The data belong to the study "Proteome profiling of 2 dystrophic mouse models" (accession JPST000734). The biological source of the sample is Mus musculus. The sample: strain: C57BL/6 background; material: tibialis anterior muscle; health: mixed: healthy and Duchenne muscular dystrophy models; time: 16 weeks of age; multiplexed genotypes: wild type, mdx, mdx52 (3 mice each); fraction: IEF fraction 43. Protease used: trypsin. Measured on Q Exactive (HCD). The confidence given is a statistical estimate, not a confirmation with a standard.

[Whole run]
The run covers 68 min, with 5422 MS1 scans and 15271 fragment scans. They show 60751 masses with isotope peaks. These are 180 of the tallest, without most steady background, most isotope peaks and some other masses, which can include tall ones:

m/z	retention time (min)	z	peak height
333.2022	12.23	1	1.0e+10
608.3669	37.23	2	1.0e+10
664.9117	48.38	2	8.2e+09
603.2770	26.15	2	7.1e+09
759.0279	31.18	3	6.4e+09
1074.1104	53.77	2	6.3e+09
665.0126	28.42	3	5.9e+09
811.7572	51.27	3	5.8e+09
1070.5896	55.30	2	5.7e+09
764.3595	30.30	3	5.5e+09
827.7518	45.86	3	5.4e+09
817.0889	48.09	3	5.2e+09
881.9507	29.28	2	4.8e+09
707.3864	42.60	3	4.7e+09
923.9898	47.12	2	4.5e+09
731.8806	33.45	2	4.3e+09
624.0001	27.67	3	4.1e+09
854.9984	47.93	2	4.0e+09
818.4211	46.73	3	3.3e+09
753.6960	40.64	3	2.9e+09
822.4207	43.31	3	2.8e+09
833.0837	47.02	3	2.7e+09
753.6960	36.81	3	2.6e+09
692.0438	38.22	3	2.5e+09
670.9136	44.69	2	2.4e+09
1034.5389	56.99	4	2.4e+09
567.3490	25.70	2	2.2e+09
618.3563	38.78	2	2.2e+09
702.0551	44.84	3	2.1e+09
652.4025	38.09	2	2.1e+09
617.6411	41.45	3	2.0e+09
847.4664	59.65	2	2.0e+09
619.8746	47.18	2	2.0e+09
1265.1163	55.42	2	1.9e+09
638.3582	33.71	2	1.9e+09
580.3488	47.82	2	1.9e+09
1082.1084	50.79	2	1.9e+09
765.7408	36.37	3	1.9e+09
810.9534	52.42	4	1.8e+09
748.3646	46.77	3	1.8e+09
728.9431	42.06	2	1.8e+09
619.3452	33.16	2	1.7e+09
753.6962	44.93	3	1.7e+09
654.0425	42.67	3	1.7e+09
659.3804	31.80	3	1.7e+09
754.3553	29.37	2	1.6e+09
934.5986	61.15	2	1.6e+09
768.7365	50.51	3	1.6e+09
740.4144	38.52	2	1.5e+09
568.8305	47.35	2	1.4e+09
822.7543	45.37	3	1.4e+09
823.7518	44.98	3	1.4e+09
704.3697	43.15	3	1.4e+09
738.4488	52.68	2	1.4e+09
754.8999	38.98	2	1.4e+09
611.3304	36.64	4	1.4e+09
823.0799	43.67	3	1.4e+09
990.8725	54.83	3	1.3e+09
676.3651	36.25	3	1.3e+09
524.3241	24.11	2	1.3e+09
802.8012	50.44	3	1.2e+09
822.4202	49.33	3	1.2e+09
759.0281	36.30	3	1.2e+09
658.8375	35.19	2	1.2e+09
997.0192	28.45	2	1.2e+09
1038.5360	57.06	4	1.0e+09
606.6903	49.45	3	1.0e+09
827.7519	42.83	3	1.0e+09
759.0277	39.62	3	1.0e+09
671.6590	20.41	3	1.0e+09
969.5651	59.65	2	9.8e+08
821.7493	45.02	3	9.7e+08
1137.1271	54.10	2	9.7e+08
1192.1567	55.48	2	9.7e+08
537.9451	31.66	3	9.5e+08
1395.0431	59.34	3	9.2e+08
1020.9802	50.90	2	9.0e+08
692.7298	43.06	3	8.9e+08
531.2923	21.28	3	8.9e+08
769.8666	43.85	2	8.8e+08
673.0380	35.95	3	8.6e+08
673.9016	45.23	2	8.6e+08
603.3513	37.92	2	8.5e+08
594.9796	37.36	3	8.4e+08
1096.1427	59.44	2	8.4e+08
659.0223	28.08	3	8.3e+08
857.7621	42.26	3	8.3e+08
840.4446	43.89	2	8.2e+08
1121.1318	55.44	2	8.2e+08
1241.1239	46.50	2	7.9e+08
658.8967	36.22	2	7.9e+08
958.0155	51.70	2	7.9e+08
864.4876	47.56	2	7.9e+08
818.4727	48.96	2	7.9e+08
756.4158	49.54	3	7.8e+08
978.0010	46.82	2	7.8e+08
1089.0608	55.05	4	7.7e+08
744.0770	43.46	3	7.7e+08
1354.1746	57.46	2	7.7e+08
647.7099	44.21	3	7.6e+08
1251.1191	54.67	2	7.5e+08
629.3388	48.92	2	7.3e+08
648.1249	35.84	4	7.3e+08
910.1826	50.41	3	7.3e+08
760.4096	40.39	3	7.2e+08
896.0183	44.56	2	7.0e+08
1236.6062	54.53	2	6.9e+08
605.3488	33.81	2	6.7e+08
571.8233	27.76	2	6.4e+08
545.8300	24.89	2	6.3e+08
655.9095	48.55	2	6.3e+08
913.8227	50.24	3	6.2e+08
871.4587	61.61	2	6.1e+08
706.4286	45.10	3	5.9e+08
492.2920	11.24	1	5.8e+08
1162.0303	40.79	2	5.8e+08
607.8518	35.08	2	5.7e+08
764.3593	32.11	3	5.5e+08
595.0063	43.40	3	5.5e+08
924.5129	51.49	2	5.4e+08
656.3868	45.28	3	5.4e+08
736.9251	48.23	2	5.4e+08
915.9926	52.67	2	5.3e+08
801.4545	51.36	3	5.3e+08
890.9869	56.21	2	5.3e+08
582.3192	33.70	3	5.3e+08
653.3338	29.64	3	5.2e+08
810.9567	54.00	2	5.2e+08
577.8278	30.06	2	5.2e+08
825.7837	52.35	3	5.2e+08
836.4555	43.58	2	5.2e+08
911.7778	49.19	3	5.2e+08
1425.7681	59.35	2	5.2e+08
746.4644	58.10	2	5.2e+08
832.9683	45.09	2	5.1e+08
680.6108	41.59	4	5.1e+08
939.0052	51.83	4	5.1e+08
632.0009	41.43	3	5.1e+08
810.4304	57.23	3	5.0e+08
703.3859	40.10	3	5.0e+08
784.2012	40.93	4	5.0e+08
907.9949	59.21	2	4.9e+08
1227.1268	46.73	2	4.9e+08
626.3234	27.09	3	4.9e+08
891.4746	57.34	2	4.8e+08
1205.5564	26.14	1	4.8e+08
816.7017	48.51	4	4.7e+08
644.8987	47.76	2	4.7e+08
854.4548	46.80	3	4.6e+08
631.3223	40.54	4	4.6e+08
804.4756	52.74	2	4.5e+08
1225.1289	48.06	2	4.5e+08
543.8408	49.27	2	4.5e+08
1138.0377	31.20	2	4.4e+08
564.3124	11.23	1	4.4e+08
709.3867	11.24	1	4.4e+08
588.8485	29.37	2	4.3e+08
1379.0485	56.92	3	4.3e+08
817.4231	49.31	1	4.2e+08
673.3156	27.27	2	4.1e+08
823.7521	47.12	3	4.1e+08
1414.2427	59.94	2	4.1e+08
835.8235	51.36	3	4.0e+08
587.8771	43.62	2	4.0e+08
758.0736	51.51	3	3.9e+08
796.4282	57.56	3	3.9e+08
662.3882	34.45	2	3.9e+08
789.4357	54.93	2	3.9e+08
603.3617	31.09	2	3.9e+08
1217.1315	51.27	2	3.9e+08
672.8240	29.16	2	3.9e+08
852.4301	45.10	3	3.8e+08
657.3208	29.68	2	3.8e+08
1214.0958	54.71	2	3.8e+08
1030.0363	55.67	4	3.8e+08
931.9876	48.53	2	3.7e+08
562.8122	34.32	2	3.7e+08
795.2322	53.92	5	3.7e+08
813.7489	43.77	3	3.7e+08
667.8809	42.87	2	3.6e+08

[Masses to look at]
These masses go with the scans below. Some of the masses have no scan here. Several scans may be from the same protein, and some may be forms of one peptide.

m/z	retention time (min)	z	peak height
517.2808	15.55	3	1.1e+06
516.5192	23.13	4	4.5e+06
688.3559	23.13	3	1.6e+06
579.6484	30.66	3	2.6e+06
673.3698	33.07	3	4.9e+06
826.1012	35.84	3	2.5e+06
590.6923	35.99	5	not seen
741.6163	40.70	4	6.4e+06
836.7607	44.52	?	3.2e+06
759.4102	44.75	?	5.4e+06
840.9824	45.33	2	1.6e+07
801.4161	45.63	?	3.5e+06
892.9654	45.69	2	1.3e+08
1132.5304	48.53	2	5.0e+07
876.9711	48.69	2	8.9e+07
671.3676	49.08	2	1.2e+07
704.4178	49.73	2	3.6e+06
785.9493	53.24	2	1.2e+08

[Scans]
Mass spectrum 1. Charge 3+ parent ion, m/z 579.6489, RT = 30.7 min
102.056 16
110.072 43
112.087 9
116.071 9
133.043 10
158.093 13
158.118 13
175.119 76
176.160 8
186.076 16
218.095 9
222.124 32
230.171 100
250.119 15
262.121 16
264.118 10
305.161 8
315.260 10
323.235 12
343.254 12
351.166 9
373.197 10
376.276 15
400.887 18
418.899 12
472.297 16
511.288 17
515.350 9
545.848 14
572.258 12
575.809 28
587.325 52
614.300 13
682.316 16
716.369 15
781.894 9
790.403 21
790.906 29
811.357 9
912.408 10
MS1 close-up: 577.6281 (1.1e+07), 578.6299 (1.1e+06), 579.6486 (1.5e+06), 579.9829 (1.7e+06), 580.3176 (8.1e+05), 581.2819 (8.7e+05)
First choice: (+229.16)-LEDEC(+57.02)SELK(+229.16)R
Assignment confidence: very high, 99%
Protein: Myosin-7 (Myh7, Q91Z83)
Matched peaks: y1 at 175.119, y3++ at 323.235, y6++ at 511.288, y7++ at 575.809, b1 at 343.254, b2 at 472.297, b3 at 587.325, b4 at 716.369, y1-NH3 at 158.093, y2-NH3 at 515.350, a1 at 315.260, imm E at 102.056, imm R-NH3 at 112.087, imm C(cam) at 133.043, tag ion at 230.171

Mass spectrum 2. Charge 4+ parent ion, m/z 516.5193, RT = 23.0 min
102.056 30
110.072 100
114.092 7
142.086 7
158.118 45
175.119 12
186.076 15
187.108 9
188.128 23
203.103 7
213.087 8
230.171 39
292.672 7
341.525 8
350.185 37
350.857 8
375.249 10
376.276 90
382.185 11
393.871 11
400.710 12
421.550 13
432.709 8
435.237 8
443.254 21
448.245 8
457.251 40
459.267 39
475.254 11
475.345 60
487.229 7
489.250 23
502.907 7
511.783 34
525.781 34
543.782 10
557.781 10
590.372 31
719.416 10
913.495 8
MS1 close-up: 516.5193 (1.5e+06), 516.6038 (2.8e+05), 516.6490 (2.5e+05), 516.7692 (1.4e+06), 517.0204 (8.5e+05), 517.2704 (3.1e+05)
First choice: (+229.16)-M(+15.99)RDDTLHETEDVK(+229.16)
Assignment confidence: very high, 99%
Protein: Cytochrome b-c1 complex subunit 7 (Uqcrb, Q9D855)
Matched peaks: y1 at 376.276, y2 at 475.345, y3 at 590.372, y4 at 719.416, y6++ at 475.254, y7++ at 543.782, b4++ at 382.185, b5++ at 432.709, b6++ at 489.250, b7++ at 557.781, b6-CH4SO at 913.495, imm E at 102.056, imm H at 110.072, tag ion at 230.171

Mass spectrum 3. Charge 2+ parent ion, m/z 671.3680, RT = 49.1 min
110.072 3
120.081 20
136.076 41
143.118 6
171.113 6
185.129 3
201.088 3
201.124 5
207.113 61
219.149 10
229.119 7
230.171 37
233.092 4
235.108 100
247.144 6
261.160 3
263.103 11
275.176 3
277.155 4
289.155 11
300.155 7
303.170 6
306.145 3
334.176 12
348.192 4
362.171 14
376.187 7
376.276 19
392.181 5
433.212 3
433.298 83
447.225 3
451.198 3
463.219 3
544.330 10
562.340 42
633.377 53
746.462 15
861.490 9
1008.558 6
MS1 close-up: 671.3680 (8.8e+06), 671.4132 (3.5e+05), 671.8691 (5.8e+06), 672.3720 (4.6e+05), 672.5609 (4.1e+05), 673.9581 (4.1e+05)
First choice: YAVFDLAEGK(+229.16)
Assignment confidence: very high, 99%
Protein: Myomesin 2 (Myom2, Q14BI5)
Matched peaks: y1 at 376.276, y2 at 433.298, y3 at 562.340, y4 at 633.377, y5 at 746.462, y6 at 861.490, y7 at 1008.558, b2 at 235.108, b3 at 334.176, y3-H2O at 544.330, a2 at 207.113, int(AV-CO) at 143.118, int(AV) at 171.113, int(LA) at 185.129, int(AE) at 201.088, int(DL-CO) at 201.124, int(VF-CO) at 219.149, int(DL) at 229.119, int(VF) at 247.144, int(FD) at 263.103, int(DLA) at 300.155, int(VFD) at 362.171, int(FDL) at 376.187, int(AVFD) at 433.212, int(FDLA) at 447.225, imm F at 120.081, imm Y at 136.076, tag ion at 230.171

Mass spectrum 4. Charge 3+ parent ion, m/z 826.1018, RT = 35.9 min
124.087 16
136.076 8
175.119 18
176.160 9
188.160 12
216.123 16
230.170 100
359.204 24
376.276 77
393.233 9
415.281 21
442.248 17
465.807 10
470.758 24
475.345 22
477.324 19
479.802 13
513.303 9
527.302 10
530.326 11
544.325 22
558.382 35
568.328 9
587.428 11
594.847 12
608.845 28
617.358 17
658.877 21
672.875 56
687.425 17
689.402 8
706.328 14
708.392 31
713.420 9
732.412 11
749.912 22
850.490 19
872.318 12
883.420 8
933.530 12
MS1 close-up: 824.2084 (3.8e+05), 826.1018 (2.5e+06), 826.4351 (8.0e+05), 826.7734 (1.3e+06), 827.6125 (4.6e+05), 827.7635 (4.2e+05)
First choice: (+229.16)-K(+229.16)LEEEEQAM(+15.99)YEM(+15.99)VK(+229.16)
Assignment confidence: very high, 99%
Protein: LEM domain-containing protein 2 (Lemd2, Q6DVA0)
Matched peaks: y1 at 376.276, y2 at 475.345, b1 at 587.428, b3++ at 415.281, b4++ at 479.802, b5++ at 544.325, b6++ at 608.845, b7++ at 672.875, b8++ at 708.392, y3-CH4SO at 558.382, y4-CH4SO at 687.425, y5-CH4SO at 850.490, imm Y at 136.076, tag ion at 230.170

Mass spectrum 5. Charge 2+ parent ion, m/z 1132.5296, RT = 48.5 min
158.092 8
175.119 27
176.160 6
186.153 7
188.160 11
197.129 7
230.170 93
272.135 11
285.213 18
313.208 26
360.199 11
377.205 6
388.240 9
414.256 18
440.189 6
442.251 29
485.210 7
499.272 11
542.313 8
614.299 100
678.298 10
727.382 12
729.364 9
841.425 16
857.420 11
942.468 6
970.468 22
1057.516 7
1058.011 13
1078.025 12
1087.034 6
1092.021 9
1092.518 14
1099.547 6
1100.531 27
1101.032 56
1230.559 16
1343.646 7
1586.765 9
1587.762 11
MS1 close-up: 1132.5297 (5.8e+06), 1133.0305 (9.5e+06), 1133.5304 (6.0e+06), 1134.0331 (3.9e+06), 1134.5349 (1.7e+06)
First choice: no reliable match

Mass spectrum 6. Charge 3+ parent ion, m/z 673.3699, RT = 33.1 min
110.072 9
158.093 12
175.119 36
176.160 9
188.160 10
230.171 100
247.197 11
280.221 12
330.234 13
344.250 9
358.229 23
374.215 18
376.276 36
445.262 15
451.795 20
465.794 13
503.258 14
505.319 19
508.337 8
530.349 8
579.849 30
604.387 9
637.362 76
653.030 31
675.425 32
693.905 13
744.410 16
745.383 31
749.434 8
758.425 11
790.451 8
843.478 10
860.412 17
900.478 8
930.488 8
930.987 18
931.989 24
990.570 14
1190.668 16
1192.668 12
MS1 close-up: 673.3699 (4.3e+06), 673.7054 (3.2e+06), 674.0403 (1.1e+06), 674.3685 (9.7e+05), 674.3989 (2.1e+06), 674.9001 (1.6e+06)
First choice: (+229.16)-K(+229.16)QGGTLDDLEEQAR
Assignment confidence: very high, 99%
Protein: Inhibitor of nuclear factor kappa-B kinase subunit beta (Ikbkb, O88351)
Matched peaks: y1 at 175.119, y3 at 374.215, y4 at 503.258, y6 at 745.383, y7 at 860.412, b5++ at 465.794, b7++ at 579.849, b8++ at 637.362, b9++ at 693.905, b10++ at 758.425, y1-NH3 at 158.093, tag ion at 230.171

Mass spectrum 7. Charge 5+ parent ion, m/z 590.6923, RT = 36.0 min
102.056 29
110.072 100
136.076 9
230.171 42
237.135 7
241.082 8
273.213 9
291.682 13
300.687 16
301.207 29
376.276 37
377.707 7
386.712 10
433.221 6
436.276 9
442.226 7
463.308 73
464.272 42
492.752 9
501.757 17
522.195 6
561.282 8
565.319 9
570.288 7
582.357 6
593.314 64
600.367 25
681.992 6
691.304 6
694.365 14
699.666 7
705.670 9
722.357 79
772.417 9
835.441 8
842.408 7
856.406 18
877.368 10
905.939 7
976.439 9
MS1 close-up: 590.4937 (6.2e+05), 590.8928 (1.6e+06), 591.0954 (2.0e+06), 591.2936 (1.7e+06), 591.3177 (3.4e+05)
First choice: (+229.16)-AYEEIADEERFEVHTEGDHSK(+229.16)
Assignment confidence: very high, 99%
Protein: Myomesin 2 (Myom2, Q14BI5)
Matched peaks: y1 at 376.276, y2 at 463.308, y3 at 600.367, y3++ at 300.687, y5 at 772.417, y5++ at 386.712, y7++ at 501.757, y8++ at 570.288, y15+++ at 681.992, y16+++ at 705.670, b1 at 301.207, b2 at 464.272, b3 at 593.314, b4 at 722.357, b5 at 835.441, b12++ at 856.406, b13++ at 905.939, y3-H2O at 582.357, y3-H2O++ at 291.682, y5-H2O++ at 377.707, y6-H2O++ at 442.226, y7-H2O++ at 492.752, y8-H2O++ at 561.282, a1 at 273.213, a2 at 436.276, a3 at 565.319, a4 at 694.365, int(VH) at 237.135, int(ERF) at 433.221, imm E at 102.056, imm H at 110.072, imm Y at 136.076, tag ion at 230.171

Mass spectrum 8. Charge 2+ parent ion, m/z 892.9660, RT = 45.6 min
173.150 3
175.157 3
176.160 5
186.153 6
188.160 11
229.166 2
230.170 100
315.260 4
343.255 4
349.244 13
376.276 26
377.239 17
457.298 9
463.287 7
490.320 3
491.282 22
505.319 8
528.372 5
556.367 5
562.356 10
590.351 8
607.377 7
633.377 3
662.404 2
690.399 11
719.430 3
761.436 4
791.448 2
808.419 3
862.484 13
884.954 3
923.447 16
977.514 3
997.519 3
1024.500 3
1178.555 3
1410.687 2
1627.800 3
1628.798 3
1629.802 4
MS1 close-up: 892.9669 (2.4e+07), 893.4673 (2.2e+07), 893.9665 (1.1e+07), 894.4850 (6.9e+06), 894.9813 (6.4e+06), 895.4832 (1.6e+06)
First choice: (+229.16)-FNVW(+31.99)DTAGQEK(+229.16)
Assignment confidence: high, 90%
Protein: GTP-binding nuclear protein Ran, testis-specific isoform (Rasl2-9, Q61820) (or a close relative)
Matched peaks: y1 at 376.276, y2 at 505.319, y3 at 633.377, y4 at 690.399, y5 at 761.436, y6 at 862.484, y7 at 977.514, b1 at 377.239, b2 at 491.282, b3 at 590.351, b4 at 808.419, b5 at 923.447, b6 at 1024.500, y8-NH3 at 1178.555, a1 at 349.244, a2 at 463.287, a3 at 562.356, tag ion at 230.170

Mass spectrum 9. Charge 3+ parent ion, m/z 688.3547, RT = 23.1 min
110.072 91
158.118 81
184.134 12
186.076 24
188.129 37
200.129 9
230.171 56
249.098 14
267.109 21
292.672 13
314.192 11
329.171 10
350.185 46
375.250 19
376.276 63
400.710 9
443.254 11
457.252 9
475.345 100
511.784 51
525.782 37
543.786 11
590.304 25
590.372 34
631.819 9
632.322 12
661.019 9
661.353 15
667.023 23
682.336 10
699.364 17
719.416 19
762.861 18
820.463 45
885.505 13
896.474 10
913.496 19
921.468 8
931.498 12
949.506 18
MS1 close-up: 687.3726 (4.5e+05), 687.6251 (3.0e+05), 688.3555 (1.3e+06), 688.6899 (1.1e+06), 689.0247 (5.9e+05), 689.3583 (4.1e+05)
The same neutral mass as scan 2, at another charge and at about the same time. Shared peaks include scan 2's y1, y2, y3, y4 and y7++.
First choice: (+229.16)-M(+15.99)RDDTLHETEDVK(+229.16)
Assignment confidence: very high, 99%
Protein: Cytochrome b-c1 complex subunit 7 (Uqcrb, Q9D855)
Matched peaks: y1 at 376.276, y2 at 475.345, y3 at 590.372, y4 at 719.416, y5 at 820.463, y6 at 949.506, y7++ at 543.786, y6-H2O at 931.498, y10-H2O++ at 699.364, b6-CH4SO at 913.496, prec-CH4SO+++ at 667.023, imm H at 110.072, tag ion at 230.171

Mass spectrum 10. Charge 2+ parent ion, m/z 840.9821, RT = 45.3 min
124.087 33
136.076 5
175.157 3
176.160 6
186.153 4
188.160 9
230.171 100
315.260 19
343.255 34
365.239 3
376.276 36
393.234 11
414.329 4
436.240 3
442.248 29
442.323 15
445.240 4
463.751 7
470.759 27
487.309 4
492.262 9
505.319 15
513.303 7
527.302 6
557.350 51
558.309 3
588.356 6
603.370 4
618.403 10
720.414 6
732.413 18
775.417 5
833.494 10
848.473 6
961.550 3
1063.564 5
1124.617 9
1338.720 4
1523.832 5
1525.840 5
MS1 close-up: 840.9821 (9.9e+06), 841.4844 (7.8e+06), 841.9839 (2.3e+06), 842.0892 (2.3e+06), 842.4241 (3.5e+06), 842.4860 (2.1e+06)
First choice: (+229.16)-LVDYQSQLEK(+229.16)
Assignment confidence: very high, 99%
Protein: Utrophin (Utrn, E9Q6R7)
Matched peaks: y1 at 376.276, y2 at 505.319, y3 at 618.403, y5 at 833.494, y6 at 961.550, y7 at 1124.617, y9 at 1338.720, b1 at 343.255, b2 at 442.323, b3 at 557.350, b4 at 720.414, b5 at 848.473, b7 at 1063.564, y2-H2O at 487.309, a1 at 315.260, a2 at 414.329, imm Y at 136.076, tag ion at 230.171

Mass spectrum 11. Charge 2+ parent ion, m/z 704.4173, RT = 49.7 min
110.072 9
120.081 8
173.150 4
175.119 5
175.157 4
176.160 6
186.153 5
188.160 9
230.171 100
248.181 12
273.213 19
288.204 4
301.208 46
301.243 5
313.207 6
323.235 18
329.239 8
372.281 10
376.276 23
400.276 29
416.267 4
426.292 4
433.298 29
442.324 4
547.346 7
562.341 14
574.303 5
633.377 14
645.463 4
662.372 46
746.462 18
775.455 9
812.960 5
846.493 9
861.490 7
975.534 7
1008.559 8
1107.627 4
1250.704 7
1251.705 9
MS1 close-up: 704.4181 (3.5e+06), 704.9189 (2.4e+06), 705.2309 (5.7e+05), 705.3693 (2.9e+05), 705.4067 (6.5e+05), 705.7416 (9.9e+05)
Against scan 3, this peptide measures about 66.10 Da heavier. Shared peaks include scan 3's y1, y2, y3, y4, y5, y6 and y7. Moved by the same mass: that scan's b2 to 301.208 (b1 here), b3 to 400.276 (b2 here).
First choice: (+229.16)-AVFDLAEGK(+229.16)
Assignment confidence: very high, 99%
Protein: Myomesin 2 (Myom2, Q14BI5)
Matched peaks: y1 at 376.276, y2 at 433.298, y3 at 562.341, y4 at 633.377, y5 at 746.462, y6 at 861.490, y7 at 1008.559, y8 at 1107.627, b1 at 301.208, b2 at 400.276, b3 at 547.346, b4 at 662.372, b5 at 775.455, b6 at 846.493, b7 at 975.534, y2-NH3 at 416.267, a1 at 273.213, a2 at 372.281, imm F at 120.081, tag ion at 230.171

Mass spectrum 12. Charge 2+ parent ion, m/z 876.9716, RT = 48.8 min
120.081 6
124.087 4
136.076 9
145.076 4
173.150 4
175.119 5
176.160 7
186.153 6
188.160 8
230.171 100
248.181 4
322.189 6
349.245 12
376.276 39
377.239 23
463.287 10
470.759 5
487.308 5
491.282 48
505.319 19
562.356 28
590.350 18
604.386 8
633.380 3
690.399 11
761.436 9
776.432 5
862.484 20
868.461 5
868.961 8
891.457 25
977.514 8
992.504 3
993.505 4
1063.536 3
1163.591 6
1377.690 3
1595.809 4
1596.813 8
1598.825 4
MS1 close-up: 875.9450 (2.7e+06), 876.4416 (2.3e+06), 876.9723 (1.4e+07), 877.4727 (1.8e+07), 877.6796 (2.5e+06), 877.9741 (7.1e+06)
Against scan 8, the neutral mass is about 31.99 Da lighter. The peaks in common include that scan's b3, y1, y2, y3, y4, y5, y6 and y7. Moved by the same mass: that scan's b4 to 776.432, b5 to 891.457, b6 to 992.504.
First choice: (+229.16)-FNVWDTAGQEK(+229.16)
Assignment confidence: very high, 99%
Protein: GTP-binding nuclear protein Ran, testis-specific isoform (Rasl2-9, Q61820) (or a close relative)
Matched peaks: y1 at 376.276, y2 at 505.319, y3 at 633.380, y4 at 690.399, y5 at 761.436, y6 at 862.484, y7 at 977.514, y8 at 1163.591, b1 at 377.239, b2 at 491.282, b3 at 590.350, b4 at 776.432, b5 at 891.457, b6 at 992.504, b7 at 1063.536, y2-H2O at 487.308, a1 at 349.245, a2 at 463.287, a3 at 562.356, prec-NH3++ at 868.461, imm F at 120.081, tag ion at 230.171, prec-NH3++ isotope at 868.961, b6 isotope at 993.505

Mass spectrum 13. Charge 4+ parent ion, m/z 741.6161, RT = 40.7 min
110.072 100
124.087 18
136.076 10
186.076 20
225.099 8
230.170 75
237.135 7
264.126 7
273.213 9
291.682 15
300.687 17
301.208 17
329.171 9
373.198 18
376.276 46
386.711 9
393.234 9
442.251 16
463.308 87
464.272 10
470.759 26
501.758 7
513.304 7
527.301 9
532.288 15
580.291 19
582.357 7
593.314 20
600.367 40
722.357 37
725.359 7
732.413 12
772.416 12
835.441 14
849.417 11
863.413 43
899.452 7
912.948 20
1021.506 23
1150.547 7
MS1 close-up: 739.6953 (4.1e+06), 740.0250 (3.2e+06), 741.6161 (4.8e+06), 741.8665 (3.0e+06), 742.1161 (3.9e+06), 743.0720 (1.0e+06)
Against scan 7, this peptide measures about 14.01 Da heavier. The peaks in common include that scan's b5, y1, y2, y3, y3++, y5, y5++ and y7++. Shifted by that mass, divided by the ion's charge: scan 7's b12++ to 863.413, b13++ to 912.948.
First choice: (+229.16)-AYEEIADEE(+14.02)RFEVHTEGDHSK(+229.16)
Assignment confidence: moderate, 65%
Lower-ranked matches: (+229.16)-AYEEIADE(+14.02)ERFEVHTEGDHSK(+229.16) (very low, 10%); (+229.16)-AYEEIADEERFE(+14.02)VHTEGDHSK(+229.16) (very low, 10%); (+229.16)-AYEEIADEER(+14.02)FEVHTEGDHSK(+229.16) (very low, 5%)
These differ only in where the modification sits.
Protein: Myomesin 2 (Myom2, Q14BI5)
Matched peaks (first sequence): y1 at 376.276, y2 at 463.308, y3 at 600.367, y3++ at 300.687, y5 at 772.416, y5++ at 386.711, y7++ at 501.758, b1 at 301.208, b2 at 464.272, b3 at 593.314, b4 at 722.357, b5 at 835.441, b7 at 1021.506, b8 at 1150.547, b10++ at 725.359, b12++ at 863.413, b13++ at 912.948, y3-H2O at 582.357, y3-H2O++ at 291.682, a1 at 273.213, int(HS) at 225.099, int(VH) at 237.135, int(RFEV) at 532.288, imm H at 110.072, imm Y at 136.076, tag ion at 230.170

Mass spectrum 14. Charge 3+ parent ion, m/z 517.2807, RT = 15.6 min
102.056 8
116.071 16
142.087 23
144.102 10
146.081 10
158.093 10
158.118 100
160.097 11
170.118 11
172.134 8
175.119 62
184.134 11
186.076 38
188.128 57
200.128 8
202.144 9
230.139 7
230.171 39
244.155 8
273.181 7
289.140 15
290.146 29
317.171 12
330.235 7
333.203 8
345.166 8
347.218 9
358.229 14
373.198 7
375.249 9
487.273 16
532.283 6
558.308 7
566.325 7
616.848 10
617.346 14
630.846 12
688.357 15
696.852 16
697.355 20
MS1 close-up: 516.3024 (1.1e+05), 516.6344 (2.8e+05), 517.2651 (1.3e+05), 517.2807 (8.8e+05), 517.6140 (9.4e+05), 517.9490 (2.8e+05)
First choice: (+229.16)-QEASEK(+229.16)EDR
Assignment confidence: very high, 99%
Protein: Leucine-rich repeat-containing protein 47 (Lrrc47, Q505F5)
Matched peaks: y1 at 175.119, y2 at 290.146, y7++ at 532.283, b1 at 358.229, b2 at 487.273, b3 at 558.308, b6++ at 566.325, b7++ at 630.846, b8++ at 688.357, y1-NH3 at 158.093, a1 at 330.235, imm E at 102.056, tag ion at 230.171

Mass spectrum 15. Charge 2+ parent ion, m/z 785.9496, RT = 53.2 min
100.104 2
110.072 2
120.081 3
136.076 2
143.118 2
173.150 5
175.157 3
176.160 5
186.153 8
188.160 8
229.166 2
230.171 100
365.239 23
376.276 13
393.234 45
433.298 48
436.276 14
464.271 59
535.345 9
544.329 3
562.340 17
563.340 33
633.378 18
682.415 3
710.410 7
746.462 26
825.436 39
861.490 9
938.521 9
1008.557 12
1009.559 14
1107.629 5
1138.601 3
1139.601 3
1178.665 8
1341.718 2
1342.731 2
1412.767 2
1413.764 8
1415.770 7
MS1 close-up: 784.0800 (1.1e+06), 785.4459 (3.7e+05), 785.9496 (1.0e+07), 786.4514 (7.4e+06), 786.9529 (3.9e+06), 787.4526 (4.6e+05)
Relative to scan 3, this peptide measures about 229.16 Da heavier. The peaks in common include scan 3's y1, y2, y3, y4, y5, y6 and y7. Shifted by that mass: that scan's b2 to 464.271, b3 to 563.340.
First choice: (+229.16)-YAVFDLAEGK(+229.16)
Assignment confidence: very high, 99%
Protein: Myomesin 2 (Myom2, Q14BI5)
Matched peaks: y1 at 376.276, y2 at 433.298, y3 at 562.340, y4 at 633.378, y5 at 746.462, y6 at 861.490, y7 at 1008.557, y8 at 1107.629, y9 at 1178.665, b1 at 393.234, b2 at 464.271, b3 at 563.340, b4 at 710.410, b5 at 825.436, b6 at 938.521, b7 at 1009.559, b8 at 1138.601, y3-H2O at 544.329, a1 at 365.239, a2 at 436.276, a3 at 535.345, a4 at 682.415, imm F at 120.081, imm Y at 136.076, tag ion at 230.171, b8 isotope at 1139.601

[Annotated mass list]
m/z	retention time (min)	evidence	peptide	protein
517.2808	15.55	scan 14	(+229.16)-QEASEK(+229.16)EDR	Lrrc47
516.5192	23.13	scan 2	(+229.16)-M(+15.99)RDDTLHETEDVK(+229.16)	Uqcrb
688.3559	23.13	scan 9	(+229.16)-M(+15.99)RDDTLHETEDVK(+229.16)	Uqcrb
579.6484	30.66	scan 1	(+229.16)-LEDEC(+57.02)SELK(+229.16)R	Myh7
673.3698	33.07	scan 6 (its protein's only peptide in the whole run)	(+229.16)-K(+229.16)QGGTLDDLEEQAR	Ikbkb (rests on one peptide)
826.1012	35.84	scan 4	(+229.16)-K(+229.16)LEEEEQAM(+15.99)YEM(+15.99)VK(+229.16)	Lemd2
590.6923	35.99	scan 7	(+229.16)-AYEEIADEERFEVHTEGDHSK(+229.16)	Myom2
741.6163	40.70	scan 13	(+229.16)-AYEEIADEE(+14.02)RFEVHTEGDHSK(+229.16) (site uncertain)	Myom2
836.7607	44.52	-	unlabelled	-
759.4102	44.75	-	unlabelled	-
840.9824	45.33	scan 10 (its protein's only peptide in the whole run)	(+229.16)-LVDYQSQLEK(+229.16)	Utrn (rests on one peptide)
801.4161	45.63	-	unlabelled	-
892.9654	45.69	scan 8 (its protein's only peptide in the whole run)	(+229.16)-FNVW(+31.99)DTAGQEK(+229.16)	Rasl2-9 (or a close relative) (rests on one peptide)
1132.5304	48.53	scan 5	unlabelled	-
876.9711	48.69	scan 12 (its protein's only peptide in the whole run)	(+229.16)-FNVWDTAGQEK(+229.16)	Rasl2-9 (or a close relative) (rests on one peptide)
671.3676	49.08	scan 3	YAVFDLAEGK(+229.16)	Myom2
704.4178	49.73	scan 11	(+229.16)-AVFDLAEGK(+229.16)	Myom2
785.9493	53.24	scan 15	(+229.16)-YAVFDLAEGK(+229.16)	Myom2

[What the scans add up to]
- Scans 3, 7, 11, 13 and 15: 3 peptides of Myomesin 2 (Myom2, Q14BI5). These scans cover residues 570-579 and 946-966 of its 1463 residues.